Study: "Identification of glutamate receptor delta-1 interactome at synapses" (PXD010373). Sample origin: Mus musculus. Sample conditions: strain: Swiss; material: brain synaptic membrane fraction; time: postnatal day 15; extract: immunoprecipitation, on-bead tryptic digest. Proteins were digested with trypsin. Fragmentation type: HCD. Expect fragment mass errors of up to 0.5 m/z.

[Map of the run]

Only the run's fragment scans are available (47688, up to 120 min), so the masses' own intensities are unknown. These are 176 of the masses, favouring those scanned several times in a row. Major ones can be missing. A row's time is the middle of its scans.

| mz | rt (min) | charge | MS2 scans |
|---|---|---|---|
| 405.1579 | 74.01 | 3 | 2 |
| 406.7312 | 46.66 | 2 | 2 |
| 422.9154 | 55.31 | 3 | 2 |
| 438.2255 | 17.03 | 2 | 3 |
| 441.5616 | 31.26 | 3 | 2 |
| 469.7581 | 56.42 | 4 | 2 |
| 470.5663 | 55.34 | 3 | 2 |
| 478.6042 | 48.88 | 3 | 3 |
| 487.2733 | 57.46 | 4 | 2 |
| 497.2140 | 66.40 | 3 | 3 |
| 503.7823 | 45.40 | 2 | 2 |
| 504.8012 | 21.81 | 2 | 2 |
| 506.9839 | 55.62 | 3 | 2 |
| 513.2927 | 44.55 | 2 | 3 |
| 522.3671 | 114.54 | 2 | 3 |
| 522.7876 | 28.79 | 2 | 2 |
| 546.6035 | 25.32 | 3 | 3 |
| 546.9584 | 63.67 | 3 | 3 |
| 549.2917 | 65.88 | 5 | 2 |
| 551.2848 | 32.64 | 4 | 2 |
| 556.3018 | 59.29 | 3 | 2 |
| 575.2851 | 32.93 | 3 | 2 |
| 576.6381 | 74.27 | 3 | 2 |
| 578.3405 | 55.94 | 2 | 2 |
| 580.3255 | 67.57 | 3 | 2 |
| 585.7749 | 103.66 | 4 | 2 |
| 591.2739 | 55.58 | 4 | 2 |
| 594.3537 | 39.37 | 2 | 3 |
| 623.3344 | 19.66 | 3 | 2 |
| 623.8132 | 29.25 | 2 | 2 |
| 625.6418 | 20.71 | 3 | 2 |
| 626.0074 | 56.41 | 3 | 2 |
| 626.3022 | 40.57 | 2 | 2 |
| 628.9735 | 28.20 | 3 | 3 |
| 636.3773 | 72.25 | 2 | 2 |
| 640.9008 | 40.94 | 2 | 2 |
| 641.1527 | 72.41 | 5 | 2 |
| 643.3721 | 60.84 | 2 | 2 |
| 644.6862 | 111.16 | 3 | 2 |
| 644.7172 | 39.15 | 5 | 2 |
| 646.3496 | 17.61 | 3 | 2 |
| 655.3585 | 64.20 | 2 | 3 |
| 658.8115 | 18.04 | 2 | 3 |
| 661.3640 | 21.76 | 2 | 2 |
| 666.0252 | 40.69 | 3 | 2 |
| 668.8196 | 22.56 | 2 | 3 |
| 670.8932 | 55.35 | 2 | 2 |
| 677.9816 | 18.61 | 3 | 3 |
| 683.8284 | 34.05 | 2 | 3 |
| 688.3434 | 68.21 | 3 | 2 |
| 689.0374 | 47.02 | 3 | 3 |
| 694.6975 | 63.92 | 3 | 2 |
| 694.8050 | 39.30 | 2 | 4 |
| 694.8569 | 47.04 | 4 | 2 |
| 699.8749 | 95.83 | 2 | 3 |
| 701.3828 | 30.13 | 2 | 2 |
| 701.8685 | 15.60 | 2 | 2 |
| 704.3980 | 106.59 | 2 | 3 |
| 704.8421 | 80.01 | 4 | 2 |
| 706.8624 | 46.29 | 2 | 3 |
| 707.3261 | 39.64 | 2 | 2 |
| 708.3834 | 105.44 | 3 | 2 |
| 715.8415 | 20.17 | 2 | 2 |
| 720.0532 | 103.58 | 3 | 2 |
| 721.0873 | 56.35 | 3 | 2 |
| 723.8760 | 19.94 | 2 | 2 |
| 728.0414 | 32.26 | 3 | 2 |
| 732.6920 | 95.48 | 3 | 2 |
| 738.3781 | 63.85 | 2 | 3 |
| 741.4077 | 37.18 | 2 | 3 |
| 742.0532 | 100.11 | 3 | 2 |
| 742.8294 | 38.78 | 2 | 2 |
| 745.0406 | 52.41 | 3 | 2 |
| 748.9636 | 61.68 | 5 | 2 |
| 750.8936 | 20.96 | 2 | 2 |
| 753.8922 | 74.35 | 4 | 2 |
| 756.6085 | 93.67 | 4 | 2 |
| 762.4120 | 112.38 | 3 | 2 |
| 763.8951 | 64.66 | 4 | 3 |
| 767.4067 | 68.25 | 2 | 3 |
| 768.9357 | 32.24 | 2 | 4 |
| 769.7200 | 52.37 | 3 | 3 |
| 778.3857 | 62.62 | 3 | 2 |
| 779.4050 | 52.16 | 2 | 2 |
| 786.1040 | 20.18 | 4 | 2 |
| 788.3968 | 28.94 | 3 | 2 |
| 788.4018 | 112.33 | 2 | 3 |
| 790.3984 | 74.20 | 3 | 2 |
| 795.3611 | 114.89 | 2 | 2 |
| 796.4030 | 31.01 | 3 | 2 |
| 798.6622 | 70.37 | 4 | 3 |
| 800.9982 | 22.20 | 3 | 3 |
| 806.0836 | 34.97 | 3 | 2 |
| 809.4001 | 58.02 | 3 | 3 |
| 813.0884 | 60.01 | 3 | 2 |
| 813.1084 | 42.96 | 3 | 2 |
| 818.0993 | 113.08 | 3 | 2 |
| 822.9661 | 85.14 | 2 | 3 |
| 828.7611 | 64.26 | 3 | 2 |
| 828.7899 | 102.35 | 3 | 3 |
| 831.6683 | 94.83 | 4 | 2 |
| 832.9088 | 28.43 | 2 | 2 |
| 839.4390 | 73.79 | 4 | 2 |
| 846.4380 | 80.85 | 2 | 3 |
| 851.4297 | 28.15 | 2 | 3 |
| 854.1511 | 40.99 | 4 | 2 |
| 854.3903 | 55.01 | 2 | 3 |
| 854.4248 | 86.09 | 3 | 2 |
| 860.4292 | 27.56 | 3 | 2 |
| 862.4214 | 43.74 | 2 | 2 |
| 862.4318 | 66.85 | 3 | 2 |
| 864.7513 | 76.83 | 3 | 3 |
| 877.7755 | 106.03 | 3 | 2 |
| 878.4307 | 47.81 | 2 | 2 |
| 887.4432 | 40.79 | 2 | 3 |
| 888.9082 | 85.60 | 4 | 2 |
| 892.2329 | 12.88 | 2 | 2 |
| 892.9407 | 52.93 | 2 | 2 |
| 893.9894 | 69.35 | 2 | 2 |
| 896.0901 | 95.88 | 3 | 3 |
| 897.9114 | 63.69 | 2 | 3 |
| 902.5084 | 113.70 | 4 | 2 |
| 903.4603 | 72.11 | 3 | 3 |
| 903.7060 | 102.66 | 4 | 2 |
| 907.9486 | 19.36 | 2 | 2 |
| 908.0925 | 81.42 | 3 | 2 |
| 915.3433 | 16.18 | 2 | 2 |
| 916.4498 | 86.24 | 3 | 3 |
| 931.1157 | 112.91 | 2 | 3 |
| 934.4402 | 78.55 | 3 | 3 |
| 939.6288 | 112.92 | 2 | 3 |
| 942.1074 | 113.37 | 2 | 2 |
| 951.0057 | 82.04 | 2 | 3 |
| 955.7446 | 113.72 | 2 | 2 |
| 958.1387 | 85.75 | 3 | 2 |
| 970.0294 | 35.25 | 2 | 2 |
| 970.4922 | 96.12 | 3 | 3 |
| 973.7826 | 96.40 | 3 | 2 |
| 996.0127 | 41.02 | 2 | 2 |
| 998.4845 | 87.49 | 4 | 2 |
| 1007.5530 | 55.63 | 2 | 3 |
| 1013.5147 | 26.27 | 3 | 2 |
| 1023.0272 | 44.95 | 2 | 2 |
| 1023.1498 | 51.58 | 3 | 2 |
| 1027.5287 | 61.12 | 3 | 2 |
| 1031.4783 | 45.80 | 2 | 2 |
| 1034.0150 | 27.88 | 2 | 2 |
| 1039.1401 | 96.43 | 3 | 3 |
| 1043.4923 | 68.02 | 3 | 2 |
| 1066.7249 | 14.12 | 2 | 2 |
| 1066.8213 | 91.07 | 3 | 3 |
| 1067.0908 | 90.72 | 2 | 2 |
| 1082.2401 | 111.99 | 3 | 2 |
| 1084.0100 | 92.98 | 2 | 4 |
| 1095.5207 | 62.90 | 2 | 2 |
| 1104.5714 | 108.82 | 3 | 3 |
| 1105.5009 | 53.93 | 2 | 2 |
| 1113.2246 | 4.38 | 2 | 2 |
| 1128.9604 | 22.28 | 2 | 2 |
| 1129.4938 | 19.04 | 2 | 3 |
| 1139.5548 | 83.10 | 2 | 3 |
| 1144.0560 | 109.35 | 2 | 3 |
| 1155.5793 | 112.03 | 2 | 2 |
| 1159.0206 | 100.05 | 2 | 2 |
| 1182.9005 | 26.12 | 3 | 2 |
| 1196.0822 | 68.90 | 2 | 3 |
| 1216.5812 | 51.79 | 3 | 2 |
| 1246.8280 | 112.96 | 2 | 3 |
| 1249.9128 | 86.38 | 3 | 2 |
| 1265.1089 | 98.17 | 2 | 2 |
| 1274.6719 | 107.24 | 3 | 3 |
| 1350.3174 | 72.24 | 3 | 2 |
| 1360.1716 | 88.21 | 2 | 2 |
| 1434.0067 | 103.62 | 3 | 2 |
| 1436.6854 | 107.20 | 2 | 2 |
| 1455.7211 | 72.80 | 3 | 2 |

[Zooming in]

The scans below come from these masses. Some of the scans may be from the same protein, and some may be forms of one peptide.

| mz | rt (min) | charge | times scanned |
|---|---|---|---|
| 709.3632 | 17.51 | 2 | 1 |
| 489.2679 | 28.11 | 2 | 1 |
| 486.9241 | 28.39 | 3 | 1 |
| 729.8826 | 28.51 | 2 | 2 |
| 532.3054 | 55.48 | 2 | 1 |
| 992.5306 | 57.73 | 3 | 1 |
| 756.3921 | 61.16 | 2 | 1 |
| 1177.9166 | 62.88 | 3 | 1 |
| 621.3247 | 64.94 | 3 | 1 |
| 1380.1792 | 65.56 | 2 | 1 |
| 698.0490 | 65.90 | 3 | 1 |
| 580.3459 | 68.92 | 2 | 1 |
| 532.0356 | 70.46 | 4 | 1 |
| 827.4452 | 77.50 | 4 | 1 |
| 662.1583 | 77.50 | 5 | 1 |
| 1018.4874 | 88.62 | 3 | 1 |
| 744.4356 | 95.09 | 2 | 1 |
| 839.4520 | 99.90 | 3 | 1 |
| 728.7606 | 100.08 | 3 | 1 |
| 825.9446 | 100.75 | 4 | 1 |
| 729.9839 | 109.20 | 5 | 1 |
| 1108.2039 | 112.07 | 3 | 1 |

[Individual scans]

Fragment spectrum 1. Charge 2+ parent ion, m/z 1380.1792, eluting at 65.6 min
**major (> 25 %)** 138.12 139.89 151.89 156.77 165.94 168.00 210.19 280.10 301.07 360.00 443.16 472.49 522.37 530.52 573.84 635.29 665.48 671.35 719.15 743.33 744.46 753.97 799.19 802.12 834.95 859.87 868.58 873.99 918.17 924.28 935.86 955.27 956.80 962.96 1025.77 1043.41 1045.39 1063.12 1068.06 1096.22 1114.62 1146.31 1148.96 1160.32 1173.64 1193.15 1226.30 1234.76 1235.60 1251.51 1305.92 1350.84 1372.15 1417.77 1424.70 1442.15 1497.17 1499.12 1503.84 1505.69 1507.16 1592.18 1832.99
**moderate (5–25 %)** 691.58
Fragment ions: no assignments
ID: no confident match

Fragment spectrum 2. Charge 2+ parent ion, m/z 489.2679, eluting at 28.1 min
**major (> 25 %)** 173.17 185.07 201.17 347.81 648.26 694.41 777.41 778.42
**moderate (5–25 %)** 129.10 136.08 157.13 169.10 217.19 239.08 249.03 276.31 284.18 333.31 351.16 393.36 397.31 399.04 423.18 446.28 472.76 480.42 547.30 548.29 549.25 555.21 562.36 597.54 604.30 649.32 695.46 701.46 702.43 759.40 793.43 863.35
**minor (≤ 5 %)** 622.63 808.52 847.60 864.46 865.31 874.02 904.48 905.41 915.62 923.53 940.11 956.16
Fragment ions: 276.31: y2+ +TR, 333.31: y3+ +G, 446.28: y4+ +L, 547.30: y5+ +T, 648.26: y6+ +T, 777.41: y7+ +E, 201.17: b2+ +SI, 702.43: b7+, 157.13: y1-H2O+, 759.40: y7-H2O+, 173.17: a2+, 480.42: p-H2O++, 649.32: y6+ 13C, 778.42: y7+ 13C
ID: SIETTLGTR (strong)
Protein: AarF domain-containing protein kinase 1 (Adck1, Q9D0L4)

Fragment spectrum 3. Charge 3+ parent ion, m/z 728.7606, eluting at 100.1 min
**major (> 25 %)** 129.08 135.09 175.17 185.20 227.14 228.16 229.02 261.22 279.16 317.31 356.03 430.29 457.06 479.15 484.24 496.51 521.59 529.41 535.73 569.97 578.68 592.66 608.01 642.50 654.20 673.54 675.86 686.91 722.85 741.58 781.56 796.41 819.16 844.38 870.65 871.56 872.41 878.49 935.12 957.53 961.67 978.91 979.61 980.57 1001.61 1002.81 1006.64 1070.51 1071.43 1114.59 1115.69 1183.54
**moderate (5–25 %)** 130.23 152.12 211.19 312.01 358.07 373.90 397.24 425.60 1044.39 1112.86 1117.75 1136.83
Fragment ions: 317.31: y3+ +AVK, 430.29: y4+ +L, 529.41: y5+ +V, 642.50: y6+ +L, 741.58: y7+ +V, 870.65: y8+ +E, 1001.61: y9+ +M, 1114.59: y10+ +L, 978.91: y18++, 228.16: b2+ +VQ, 844.38: b8+, 957.53: b9+ +I, 1070.51: b10+ +L, 535.73: b10++, 592.66: b11++ +L, 211.19: b2-NH3+, 871.56: y8+ 13C, 1002.81: y9+ 13C, 1071.43: b10+ 13C
ID: VQAQSSKDILLMEVLVLAVK (very strong)
Protein: AarF domain-containing protein kinase 1 (Adck1, Q9D0L4)

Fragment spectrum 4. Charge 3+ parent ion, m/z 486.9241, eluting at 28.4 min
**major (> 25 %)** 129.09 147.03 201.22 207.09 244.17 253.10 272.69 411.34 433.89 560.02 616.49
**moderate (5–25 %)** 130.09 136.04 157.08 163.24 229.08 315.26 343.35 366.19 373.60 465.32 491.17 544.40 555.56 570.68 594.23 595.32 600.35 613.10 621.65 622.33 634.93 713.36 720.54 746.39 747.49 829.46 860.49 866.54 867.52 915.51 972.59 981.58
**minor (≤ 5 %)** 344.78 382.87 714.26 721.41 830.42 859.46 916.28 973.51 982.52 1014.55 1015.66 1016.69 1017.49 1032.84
Fragment ions: 147.03: y1+ +K, 244.17: y2+ +P, 315.26: y3+ +A, 544.40: y5+ +TK, 272.69: y5++, 746.39: y7+ +SD, 373.60: y7++, 859.46: y8+ +I, 972.59: y9+ +L, 555.56: y10++ +H, 613.10: y11++ +D, 600.35: b5+, 713.36: b6+ +I, 915.51: b8+ +SD, 129.09: y1-H2O+, 207.09: a2+, 714.26: b6+ 13C, 747.49: y7+ 13C, 973.51: y9+ 13C
ID: SFDHLISDTKAPK (very strong)
Protein: Neurofibromin (Nf1, Q04690)

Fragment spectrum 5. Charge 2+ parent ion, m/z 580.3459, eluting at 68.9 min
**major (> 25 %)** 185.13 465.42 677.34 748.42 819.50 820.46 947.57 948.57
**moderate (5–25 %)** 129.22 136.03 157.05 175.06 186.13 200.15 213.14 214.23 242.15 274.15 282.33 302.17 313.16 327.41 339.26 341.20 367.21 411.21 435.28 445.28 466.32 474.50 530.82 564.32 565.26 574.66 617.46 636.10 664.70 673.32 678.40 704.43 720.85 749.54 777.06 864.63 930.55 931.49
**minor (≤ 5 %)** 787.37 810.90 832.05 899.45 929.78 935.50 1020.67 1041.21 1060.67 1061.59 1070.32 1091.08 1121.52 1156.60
Fragment ions: 175.06: y1+ +R, 435.28: y3+ +FI, 564.32: y4+ +E, 677.34: y5+ +L, 339.26: y5++, 748.42: y6+ +A, 819.50: y7+ +A, 947.57: y8+ +Q, 474.50: y8++, 1060.67: y9+ +L, 530.82: y9++, 213.14: b2+ +VL, 341.20: b3+ +Q, 157.05: y1-H2O+, 930.55: y8-NH3+, 465.42: y8-H2O++, 185.13: a2+, 313.16: a3+, 565.26: y4+ 13C, 678.40: y5+ 13C, 749.54: y6+ 13C, 931.49: y8-NH3+ 13C, 948.57: y8+ 13C
ID: VLQAALEFIR (very strong)
Protein: Lysosomal-trafficking regulator (Lyst, P97412)

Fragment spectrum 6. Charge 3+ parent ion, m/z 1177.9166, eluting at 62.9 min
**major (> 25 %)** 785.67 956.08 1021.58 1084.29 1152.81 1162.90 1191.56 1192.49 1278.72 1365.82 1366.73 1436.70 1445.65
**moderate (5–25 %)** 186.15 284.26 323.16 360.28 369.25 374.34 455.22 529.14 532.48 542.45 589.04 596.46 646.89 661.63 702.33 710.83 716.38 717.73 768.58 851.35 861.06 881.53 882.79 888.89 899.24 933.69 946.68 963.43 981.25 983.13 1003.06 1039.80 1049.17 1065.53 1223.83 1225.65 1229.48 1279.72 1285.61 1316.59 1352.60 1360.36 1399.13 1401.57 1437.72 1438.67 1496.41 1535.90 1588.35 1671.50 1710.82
Fragment ions: 360.28: y3+ +GQR, 532.48: y5+ +TA, 702.33: y7+ +LG, 963.43: y10+ +SSS, 1191.56: y12+ +PM, 1278.72: y13+ +S, 1365.82: y14+ +S, 1436.70: y15+ +A, 1535.90: y16+ +V, 768.58: y16++, 1152.81: b12+, 1223.83: b13+ +A, 1084.29: b24++, 1285.61: b28++, 284.26: b3-H2O+, 596.46: y12++ or a6+, 1039.80: y22++ or b23-H2O++, 1192.49: y12+ 13C, 1279.72: y13+ 13C, 1366.73: y14+ 13C, 1437.72: y15+ 13C
ID: TSLPPKPGTMAAASSGPASLSSVASSPMSSSLGTAGQR (strong)
Protein: SH3 domain-containing kinase-binding protein 1 (Sh3kbp1, Q8R550)

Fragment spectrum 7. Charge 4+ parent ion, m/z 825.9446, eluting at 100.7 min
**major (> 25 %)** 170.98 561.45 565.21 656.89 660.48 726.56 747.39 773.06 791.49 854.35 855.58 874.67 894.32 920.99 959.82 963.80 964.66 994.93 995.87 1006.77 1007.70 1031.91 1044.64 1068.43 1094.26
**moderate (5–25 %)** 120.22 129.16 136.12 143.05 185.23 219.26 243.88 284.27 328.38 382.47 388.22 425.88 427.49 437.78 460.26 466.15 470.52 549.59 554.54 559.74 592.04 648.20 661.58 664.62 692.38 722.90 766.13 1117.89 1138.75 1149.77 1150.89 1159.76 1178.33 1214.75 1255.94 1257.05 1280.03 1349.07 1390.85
Fragment ions: 460.26: y4+, 561.45: y5+ +T, 660.48: y6+ +V, 874.67: y8+ +TL, 437.78: y8++, 959.82: y17++, 994.93: y18++ +A, 963.80: y26+++, 1006.77: y27+++ +E, 1044.64: y28+++ +L, 170.98: b2+ +VA, 284.27: b3+ +L, 656.89: b12++, 692.38: b13++ +A, 920.99: b17++, 1149.77: b21++, 129.16: y1-H2O+, 1255.94: b23-H2O++, 143.05: a2+ or b3++
ID: VALEESRAQAEQALSEKESQIETLVTSLLK (strong)
Protein: Melanoma inhibitory activity protein 2 (Mia2, Q91ZV0)

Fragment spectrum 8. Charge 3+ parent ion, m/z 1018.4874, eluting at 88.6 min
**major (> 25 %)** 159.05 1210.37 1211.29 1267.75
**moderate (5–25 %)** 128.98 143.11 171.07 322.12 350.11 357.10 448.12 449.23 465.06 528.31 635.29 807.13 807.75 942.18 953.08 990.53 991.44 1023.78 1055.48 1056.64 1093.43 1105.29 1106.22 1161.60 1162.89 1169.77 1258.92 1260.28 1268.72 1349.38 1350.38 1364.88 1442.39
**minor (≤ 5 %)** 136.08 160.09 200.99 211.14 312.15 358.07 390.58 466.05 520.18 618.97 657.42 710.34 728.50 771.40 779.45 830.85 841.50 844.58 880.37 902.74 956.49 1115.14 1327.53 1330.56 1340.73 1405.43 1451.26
Fragment ions: 728.50: y6+, 1055.48: y9+ +PTE, 528.31: y9++, 942.18: y16++, 1023.78: y17++ +Y, 1105.29: y18++ +Y, 1161.60: y19++ +I, 1210.37: y20++ +P, 807.13: y20+++, 1267.75: y21++ +D, 1349.38: y22++ +Y, 1442.39: y23++ +W, 171.07: b2+ +AV, 357.10: b3+ +W, 520.18: b4+ +Y, 635.29: b5+ +D, 710.34: y6-H2O+, 990.53: b8-H2O+, 143.11: a2+, 136.08: Y immonium, 159.05: W immonium, 358.07: b3+ 13C
ID: AVWYDPIYYPTSWQLDPTEGPNRER (strong)
Protein: Lysosomal-trafficking regulator (Lyst, P97412)

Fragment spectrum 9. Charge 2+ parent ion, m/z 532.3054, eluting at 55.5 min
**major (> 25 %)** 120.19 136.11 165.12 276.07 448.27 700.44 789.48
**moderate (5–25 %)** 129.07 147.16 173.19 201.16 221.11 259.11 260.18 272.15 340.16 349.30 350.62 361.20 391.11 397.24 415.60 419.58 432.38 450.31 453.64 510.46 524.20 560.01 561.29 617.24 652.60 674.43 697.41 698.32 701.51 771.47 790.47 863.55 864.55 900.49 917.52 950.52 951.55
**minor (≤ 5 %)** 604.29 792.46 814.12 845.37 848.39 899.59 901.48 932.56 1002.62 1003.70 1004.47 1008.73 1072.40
Fragment ions: 147.16: y1+ +K, 260.18: y2+ +L, 361.20: y3+ +T, 700.44: y6+ +PEL, 350.62: y6++, 863.55: y7+ +Y, 432.38: y7++, 950.52: y8+ +S, 201.16: b2+ +IS, 917.52: b8+, 129.07: y1-H2O+, 845.37: y7-H2O+, 932.56: y8-H2O+, 899.59: b8-H2O+, 173.19: a2+, 136.11: Y immonium, 701.51: y6+ 13C, 864.55: y7+ 13C
ID: ISYPELTLK (very strong)
Protein: Lysosomal-trafficking regulator (Lyst, P97412)

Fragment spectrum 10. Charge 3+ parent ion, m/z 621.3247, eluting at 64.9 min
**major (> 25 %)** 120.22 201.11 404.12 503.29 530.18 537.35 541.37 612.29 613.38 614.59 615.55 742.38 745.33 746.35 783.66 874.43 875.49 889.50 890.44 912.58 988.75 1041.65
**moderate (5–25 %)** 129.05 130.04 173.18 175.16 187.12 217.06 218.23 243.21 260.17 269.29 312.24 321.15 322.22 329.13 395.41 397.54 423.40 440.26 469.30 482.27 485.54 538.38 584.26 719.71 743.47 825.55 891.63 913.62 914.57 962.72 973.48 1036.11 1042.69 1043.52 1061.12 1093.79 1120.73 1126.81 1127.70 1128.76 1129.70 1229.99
Fragment ions: 175.16: y1+ +R, 404.12: y3+ +ND, 503.29: y4+ +V, 745.33: y7+ +GGQ, 874.43: y8+ +E, 973.48: y9+ +V, 1120.73: y10+ +F, 482.27: b4+, 613.38: b5+ +M, 742.38: b6+ +E, 889.50: b7+ +F, 129.05: a1+ or b2++, 615.55: p-H2O+++, 120.22: F immonium, 743.47: b6+ 13C, 746.35: y7+ 13C, 875.49: y8+ 13C, 890.44: b7+ 13C
ID: RVLLMEFVEGGQVNDR (very strong)
Protein: AarF domain-containing protein kinase 1 (Adck1, Q9D0L4)

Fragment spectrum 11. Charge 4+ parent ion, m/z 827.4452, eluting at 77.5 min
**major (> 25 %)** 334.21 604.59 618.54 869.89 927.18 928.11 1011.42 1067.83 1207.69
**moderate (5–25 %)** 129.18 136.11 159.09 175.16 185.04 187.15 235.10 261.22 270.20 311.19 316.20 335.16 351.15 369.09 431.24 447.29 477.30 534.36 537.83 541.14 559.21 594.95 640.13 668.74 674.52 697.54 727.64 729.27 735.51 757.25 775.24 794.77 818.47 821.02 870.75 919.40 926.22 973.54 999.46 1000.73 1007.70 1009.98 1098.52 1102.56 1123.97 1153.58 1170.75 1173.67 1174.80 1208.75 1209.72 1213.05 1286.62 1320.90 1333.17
Fragment ions: 431.24: y3+ +HFK, 757.25: y6+ +NVL, 973.54: y8+ +TD, 1173.67: y10+ +SI, 1286.62: y11+ +I, 534.36: b8++, 869.89: b14++, 927.18: b15++ +N, 618.54: b15+++, 1011.42: b17++ +PA, 674.52: b17+++, 1333.17: b23++, 129.18: y1-H2O+, 1067.83: b18++ or b8+, 136.11: Y immonium
ID: HRELYLRVELSDVQNPAISITDNVLHFK (strong)
Protein: Very-long-chain (3R)-3-hydroxyacyl-CoA dehydratase 3 (Hacd3, Q8K2C9)

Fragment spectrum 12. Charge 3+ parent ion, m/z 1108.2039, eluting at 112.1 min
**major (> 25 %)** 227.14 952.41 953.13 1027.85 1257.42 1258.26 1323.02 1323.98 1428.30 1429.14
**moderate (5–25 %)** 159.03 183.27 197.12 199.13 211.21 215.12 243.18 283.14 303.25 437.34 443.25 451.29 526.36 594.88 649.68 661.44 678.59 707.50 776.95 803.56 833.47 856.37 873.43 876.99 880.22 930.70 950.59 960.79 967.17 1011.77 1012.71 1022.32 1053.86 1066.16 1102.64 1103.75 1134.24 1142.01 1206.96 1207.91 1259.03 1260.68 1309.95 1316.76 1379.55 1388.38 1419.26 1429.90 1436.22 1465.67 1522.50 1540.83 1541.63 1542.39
Fragment ions: 303.25: y2+ +KR, 803.56: y6+, 1316.76: y11+, 873.43: y14++ +EWI, 930.70: y15++ +D, 1206.96: y19++, 1257.42: y20++ +T, 1323.02: y21++ +M, 1379.55: y22++ +L, 952.41: y23+++ +P, 1540.83: y25++ +PE, 1027.85: y25+++, 243.18: b2+ +EL, 1260.68: b21++, 451.29: b4-H2O+, 661.44: b6-H2O+, 215.12: a2+, 159.03: W immonium
ID: ELPEPLMTFELYDEWIQASNIQEQDKR (very strong)
Protein: Rho GTPase-activating protein 44 (Arhgap44, Q5SSM3)

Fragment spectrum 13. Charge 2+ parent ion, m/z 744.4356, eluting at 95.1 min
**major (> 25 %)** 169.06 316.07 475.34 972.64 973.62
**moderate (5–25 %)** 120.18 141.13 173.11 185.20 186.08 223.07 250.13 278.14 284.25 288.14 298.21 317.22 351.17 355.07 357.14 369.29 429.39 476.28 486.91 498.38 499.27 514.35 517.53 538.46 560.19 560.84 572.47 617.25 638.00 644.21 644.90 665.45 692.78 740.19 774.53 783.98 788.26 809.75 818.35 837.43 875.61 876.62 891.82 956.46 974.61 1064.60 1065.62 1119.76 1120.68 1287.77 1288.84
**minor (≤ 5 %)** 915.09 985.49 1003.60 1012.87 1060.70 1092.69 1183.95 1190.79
Fragment ions: 288.14: y2+ +IR, 498.38: y4+ +PL, 774.53: y6+ +YL, 875.61: y7+ +T, 972.64: y8+ +P, 486.91: y8++, 1119.76: y9+ +F, 1190.79: y10+ +A, 1287.77: y11+ +P, 298.21: b3+ +SLP, 369.29: b4+ +A, 429.39: y7-H2O++, 351.17: b4-H2O+, 173.11: a2+, 120.18: F immonium, 973.62: y8+ 13C
ID: SLPAFPTYLPLIR (very strong)
Protein: Lysosomal-trafficking regulator (Lyst, P97412)

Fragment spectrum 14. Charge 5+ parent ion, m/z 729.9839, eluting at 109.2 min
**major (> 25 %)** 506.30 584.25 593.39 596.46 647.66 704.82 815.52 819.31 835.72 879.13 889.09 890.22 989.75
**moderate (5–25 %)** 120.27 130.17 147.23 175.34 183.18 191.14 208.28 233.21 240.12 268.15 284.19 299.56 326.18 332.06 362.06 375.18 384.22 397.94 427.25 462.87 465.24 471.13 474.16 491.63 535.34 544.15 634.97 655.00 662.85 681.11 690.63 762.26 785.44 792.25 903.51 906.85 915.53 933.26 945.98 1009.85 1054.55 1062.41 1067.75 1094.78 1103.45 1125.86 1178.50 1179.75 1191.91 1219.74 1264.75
Fragment ions: 147.23: y1+ +K, 284.19: y2+ +H, 427.25: y8++, 462.87: y9++ +A, 1094.78: y11+ +LG, 596.46: y12++ +P, 835.72: y16++, 879.13: y17++ +S, 1264.75: b11+, 815.52: b14++ +HDL, 945.98: b16++ +FL, 1062.41: b18++ +SF, 130.17: y1-NH3+, 183.18: a2+, 704.82: y14++ or y20-H2O+++, 819.31: b21+++ or b7-H2O+, 889.09: b15++ or b23+++, 1191.91: y22++ or y12+, 120.27: F immonium
ID: [Gln->pyro-Glu]-QVIREDLGKEIHDLFLSFDDTPLGAASLAQVHK (very strong)
Protein: AarF domain-containing protein kinase 1 (Adck1, Q9D0L4)

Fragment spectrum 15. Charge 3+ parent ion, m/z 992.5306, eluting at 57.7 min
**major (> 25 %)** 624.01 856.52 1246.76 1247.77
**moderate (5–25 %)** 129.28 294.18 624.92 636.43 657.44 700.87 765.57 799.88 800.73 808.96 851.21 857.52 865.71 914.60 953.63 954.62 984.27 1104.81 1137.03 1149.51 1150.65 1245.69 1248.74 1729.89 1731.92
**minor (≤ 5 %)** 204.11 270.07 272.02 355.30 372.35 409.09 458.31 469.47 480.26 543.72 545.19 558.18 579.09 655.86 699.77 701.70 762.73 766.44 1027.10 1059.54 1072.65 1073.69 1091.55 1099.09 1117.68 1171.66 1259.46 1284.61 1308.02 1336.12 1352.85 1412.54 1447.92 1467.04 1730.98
Fragment ions: 657.44: y6+, 856.52: y8+ +AQ, 953.63: y9+ +P, 1149.51: y11+ +PV, 1246.76: y12+ +P, 624.01: y12++, 355.30: b7++, 480.26: b9++ +LH, 1072.65: b10+ +L, 700.87: b13++ +QAE, 765.57: b14++ +E, 808.96: b15++ +S, 1729.89: b16+ +L, 865.71: b16++, 270.07: b3-H2O+, 799.88: b15-H2O++, 857.52: y8+ 13C, 954.62: y9+ 13C, 1247.77: y12+ 13C, 1730.98: b16+ 13C
ID: DTAPARPLHLQAEESLPPVPAQPGQLSR (strong)
Protein: Pleckstrin homology domain-containing family O member 1 (Plekho1, Q9JIY0)

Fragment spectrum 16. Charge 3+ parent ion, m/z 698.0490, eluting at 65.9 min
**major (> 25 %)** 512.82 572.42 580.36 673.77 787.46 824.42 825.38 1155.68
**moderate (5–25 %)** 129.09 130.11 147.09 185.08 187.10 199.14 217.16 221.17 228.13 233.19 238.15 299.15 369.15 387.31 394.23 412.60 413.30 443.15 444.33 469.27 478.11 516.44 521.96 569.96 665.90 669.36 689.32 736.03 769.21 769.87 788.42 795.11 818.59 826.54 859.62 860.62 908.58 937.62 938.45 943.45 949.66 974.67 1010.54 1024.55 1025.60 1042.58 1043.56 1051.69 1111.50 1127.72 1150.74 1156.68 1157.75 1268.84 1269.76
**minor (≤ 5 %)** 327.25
Fragment ions: 147.09: y1+ +K, 580.36: y6+, 824.42: y8+ +PF, 937.62: y9+ +L, 669.36: y19+++, 787.46: b7+, 1042.58: b10+ +PAS, 521.96: b10++, 1155.68: b11+ +L, 1268.84: b12+ +L, 1024.55: b10-H2O+, 512.82: b10-H2O++, 469.27: y9++ or b9-H2O++, 788.42: b7+ 13C, 825.38: y8+ 13C, 938.45: y9+ 13C, 1025.60: b10-H2O+ 13C, 1043.56: b10+ 13C, 1156.68: b11+ 13C, 1269.76: b12+ 13C
ID: SRPEGFLPASLLPFPAHGAK (strong)
Protein: SH3 domain-containing kinase-binding protein 1 (Sh3kbp1, Q8R550)

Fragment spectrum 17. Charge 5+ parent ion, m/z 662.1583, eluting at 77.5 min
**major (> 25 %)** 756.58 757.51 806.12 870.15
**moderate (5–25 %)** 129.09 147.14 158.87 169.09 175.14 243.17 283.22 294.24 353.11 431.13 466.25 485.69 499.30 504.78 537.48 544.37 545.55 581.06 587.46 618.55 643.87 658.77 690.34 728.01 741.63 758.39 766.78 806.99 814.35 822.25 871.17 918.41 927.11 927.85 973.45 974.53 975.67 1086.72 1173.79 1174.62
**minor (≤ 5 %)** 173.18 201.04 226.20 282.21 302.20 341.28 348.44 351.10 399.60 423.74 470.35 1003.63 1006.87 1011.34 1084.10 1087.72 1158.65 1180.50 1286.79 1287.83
Same neutral mass as scan 11, in a different charge state and at about the same time. Shared peaks include that scan's b14++, b15++, b15+++, b17++, y3+, y8+, y10+ and y11+.
Fragment ions: 147.14: y1+ +K, 431.13: y3+ +HF, 544.37: y4+ +L, 973.45: y8+, 1086.72: y9+ +I, 1173.79: y10+ +S, 587.46: y10++, 1286.79: y11+ +I, 643.87: y11++, 728.01: y13++ +PA, 756.58: b12++, 806.12: b13++ +V, 870.15: b14++ +Q, 927.11: b15++ +N, 618.55: b15+++, 1011.34: b17++ +PA, 129.09: y1-H2O+, 658.77: p-H2O^5, 974.53: y8+ 13C, 1087.72: y9+ 13C, 1174.62: y10+ 13C, 1287.83: y11+ 13C
ID: HRELYLRVELSDVQNPAISITDNVLHFK (very strong)
Protein: Very-long-chain (3R)-3-hydroxyacyl-CoA dehydratase 3 (Hacd3, Q8K2C9)

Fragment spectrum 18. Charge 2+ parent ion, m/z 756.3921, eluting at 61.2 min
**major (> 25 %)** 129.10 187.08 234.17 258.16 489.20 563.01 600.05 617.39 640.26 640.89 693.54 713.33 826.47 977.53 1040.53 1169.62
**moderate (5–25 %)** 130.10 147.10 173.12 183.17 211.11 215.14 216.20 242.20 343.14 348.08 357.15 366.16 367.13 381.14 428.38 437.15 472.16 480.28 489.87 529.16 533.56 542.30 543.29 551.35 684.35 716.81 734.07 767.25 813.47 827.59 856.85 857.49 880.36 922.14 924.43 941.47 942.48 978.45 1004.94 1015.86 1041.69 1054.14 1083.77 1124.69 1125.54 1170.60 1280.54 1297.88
Fragment ions: 147.10: y1+ +K, 234.17: y2+ +S, 381.14: y3+ +F, 480.28: y4+ +V, 684.35: y6+ +GF, 813.47: y7+ +E, 941.47: y8+ +Q, 1040.53: y9+ +V, 1169.62: y10+ +E, 1297.88: y11+ +Q, 215.14: b2+ +TL, 343.14: b3+ +Q, 472.16: b4+ +E, 129.10: y1-H2O+, 924.43: y8-NH3+, 187.08: a2+, 1041.69: y9+ 13C, 1170.60: y10+ 13C
ID: TLQEVQEGFVFSK (very strong)
Protein: Lysosomal-trafficking regulator (Lyst, P97412)

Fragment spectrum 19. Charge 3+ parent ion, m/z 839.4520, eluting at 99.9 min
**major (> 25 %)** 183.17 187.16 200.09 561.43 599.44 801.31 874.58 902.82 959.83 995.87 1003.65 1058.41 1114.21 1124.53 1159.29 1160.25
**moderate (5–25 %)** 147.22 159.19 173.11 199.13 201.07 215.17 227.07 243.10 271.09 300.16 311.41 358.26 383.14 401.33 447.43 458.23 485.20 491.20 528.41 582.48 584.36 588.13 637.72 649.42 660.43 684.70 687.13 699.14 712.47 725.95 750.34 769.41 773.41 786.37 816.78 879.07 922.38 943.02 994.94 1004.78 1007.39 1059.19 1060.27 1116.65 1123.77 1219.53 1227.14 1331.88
Against scan 7, this peptide measures about 784.42 Da lighter. The peaks in common include scan 7's y5+, y6+, y8+, y17++ and y18++.
Fragment ions: 147.22: y1+ +K, 187.16: y3++ +LL, 561.43: y5+ +TS, 660.43: y6+ +V, 874.58: y8+ +TL, 1003.65: y9+ +E, 1116.65: y10+ +I, 1331.88: y12+ +SQ, 959.83: y17++, 994.94: y18++ +A, 1123.77: y20++ +EQ, 1159.29: y21++ +A, 200.09: b2+ +AQ, 271.09: b3+ +A, 712.47: b7+, 183.17: b2-NH3+, 383.14: b4-NH3+, 584.36: b11-H2O++, 243.10: a3+ or y2-NH3+, 773.41: y7+ or y21+++, 1004.78: y9+ 13C
ID: AQAEQALSEKESQIETLVTSLLK (very strong)
Protein: Melanoma inhibitory activity protein 2 (Mia2, Q91ZV0)

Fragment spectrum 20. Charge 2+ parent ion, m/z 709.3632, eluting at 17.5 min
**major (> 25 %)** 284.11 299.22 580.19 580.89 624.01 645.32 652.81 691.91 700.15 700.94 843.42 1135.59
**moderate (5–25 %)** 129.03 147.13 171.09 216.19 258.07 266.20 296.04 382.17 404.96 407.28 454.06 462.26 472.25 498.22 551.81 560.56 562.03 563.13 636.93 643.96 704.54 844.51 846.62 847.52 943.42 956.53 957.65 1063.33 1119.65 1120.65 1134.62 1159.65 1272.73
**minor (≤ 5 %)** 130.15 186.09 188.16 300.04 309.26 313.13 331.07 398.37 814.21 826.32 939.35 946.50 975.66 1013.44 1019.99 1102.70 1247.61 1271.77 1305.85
Fragment ions: 147.13: y1+ +K, 284.11: y2+ +H, 843.42: y7+, 956.53: y8+ +L, 1119.65: y9+ +Y, 560.56: y9++, 1247.61: y10+ +Q, 652.81: y11++ +G, 171.09: b2+ +IG, 299.22: b3+ +Q, 462.26: b4+ +Y, 1134.62: b10+, 1271.77: b11+ +H, 129.03: y1-H2O+, 266.20: y2-H2O+, 382.17: y3-NH3+, 826.32: y7-NH3+, 1102.70: y9-NH3+, 643.96: y11-H2O++, 645.32: b6-NH3+, 700.15: p-H2O++, 844.51: y7+ 13C, 957.65: y8+ 13C, 1120.65: y9+ 13C
ID: IGQYLSSNRDHK (very strong)
Protein: Neurofibromin (Nf1, Q04690)

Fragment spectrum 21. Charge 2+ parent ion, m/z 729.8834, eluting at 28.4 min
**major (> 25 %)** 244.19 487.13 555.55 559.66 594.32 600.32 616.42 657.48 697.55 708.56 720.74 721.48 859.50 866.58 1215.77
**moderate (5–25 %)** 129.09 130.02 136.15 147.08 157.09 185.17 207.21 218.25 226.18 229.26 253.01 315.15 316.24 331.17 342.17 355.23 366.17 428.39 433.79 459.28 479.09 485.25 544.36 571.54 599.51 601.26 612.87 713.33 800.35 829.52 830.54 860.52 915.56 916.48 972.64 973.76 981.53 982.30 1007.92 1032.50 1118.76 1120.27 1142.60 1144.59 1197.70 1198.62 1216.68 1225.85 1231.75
Same neutral mass as scan 4, in a different charge state and at about the same time. Recurring here: that scan's y1+, y2+, y3+, y5+, y8+, y9+, y10++ and y11++.
Fragment ions: 147.08: y1+ +K, 244.19: y2+ +P, 315.15: y3+ +A, 544.36: y5+ +TK, 859.50: y8+ +ISD, 972.64: y9+ +L, 555.55: y10++ +H, 612.87: y11++ +D, 487.13: b4+, 600.32: b5+ +L, 713.33: b6+ +I, 800.35: b7+ +S, 915.56: b8+ +D, 1144.59: b10+ +TK, 129.09: y1-H2O+, 226.18: y2-H2O+, 1197.70: b11-H2O+, 207.21: a2+, 459.28: a4+, 720.74: p-H2O++, 601.26: b5+ 13C, 973.76: y9+ 13C
ID: SFDHLISDTKAPK (very strong)
Protein: Neurofibromin (Nf1, Q04690)

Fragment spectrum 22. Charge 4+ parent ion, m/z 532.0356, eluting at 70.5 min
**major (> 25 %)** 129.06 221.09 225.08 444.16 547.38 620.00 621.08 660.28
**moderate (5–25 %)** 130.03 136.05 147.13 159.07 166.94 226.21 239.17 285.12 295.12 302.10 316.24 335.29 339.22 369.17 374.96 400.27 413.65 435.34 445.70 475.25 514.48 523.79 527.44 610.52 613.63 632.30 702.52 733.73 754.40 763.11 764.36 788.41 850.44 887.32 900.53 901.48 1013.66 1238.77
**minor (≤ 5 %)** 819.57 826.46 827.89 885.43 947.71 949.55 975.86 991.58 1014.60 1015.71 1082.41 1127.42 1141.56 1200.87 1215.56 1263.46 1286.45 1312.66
Fragment ions: 147.13: y1+ +K, 335.29: y3+ +ST, 225.08: y4++ +L, 900.53: y7+ +HWE, 1013.66: y8+ +I, 1141.56: y9+ +Q, 1238.77: y10+ +P, 620.00: y10++, 413.65: y10+++, 733.73: y12++ +KV, 285.12: b2+ +HF, 400.27: b3+ +D, 547.38: b4+ +F, 660.28: b5+ +L, 788.41: b6+ +K, 444.16: b7++ +V, 613.63: b10++ +PQI, 129.06: y1-H2O+, 632.30: a5+, 159.07: W immonium, 901.48: y7+ 13C, 1014.60: y8+ 13C
ID: HFDFLKVPQIHWELSTK (very strong)
Protein: AarF domain-containing protein kinase 1 (Adck1, Q9D0L4)

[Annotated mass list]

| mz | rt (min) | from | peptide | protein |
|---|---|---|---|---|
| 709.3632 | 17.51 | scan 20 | IGQYLSSNRDHK | Nf1 |
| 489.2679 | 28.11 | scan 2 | SIETTLGTR | Adck1 |
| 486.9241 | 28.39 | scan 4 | SFDHLISDTKAPK | Nf1 |
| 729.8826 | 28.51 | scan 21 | SFDHLISDTKAPK | Nf1 |
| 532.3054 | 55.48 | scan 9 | ISYPELTLK | Lyst |
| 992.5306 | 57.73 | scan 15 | DTAPARPLHLQAEESLPPVPAQPGQLSR | Plekho1 |
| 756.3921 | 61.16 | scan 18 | TLQEVQEGFVFSK | Lyst |
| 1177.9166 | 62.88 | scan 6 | TSLPPKPGTMAAASSGPASLSSVASSPMSSSLGTAGQR | Sh3kbp1 |
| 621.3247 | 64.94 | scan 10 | RVLLMEFVEGGQVNDR | Adck1 |
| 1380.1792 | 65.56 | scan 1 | unassigned | - |
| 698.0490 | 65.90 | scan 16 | SRPEGFLPASLLPFPAHGAK | Sh3kbp1 |
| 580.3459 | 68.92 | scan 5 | VLQAALEFIR | Lyst |
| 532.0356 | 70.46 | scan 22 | HFDFLKVPQIHWELSTK | Adck1 |
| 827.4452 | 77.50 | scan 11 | HRELYLRVELSDVQNPAISITDNVLHFK | Hacd3 |
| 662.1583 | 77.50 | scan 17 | HRELYLRVELSDVQNPAISITDNVLHFK | Hacd3 |
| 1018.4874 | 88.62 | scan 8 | AVWYDPIYYPTSWQLDPTEGPNRER | Lyst |
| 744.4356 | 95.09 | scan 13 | SLPAFPTYLPLIR | Lyst |
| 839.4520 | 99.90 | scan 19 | AQAEQALSEKESQIETLVTSLLK | Mia2 |
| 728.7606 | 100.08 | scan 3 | VQAQSSKDILLMEVLVLAVK | Adck1 |
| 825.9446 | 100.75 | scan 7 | VALEESRAQAEQALSEKESQIETLVTSLLK | Mia2 |
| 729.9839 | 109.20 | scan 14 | [Gln->pyro-Glu]-QVIREDLGKEIHDLFLSFDDTPLGAASLAQVHK | Adck1 |
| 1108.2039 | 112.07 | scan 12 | ELPEPLMTFELYDEWIQASNIQEQDKR | Arhgap44 |

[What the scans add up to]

- Scans 2, 3, 10, 14 and 22: 5 peptides of AarF domain-containing protein kinase 1 (Adck1, Q9D0L4). These scans cover residues 132-164, 182-201, 242-274 and 440-448 of its 525 residues.
- Scans 4, 20 and 21: 2 peptides of Neurofibromin (Nf1, Q04690). These scans cover residues 1520-1531 and 2545-2557 of its 2841 residues.
- Scans 5, 8, 9, 13 and 18: 5 peptides of Lysosomal-trafficking regulator (Lyst, P97412). These scans cover residues 381-393, 1026-1034, 2099-2111, 2542-2551 and 2922-2946 of its 3788 residues.
- Scans 6 and 16: 2 peptides of SH3 domain-containing kinase-binding protein 1 (Sh3kbp1, Q8R550). These scans cover residues 173-192 and 591-628 of its 709 residues.
- Scans 7 and 19: 2 peptides of Melanoma inhibitory activity protein 2 (Mia2, Q91ZV0). These scans cover residues 841-870 of its 1396 residues.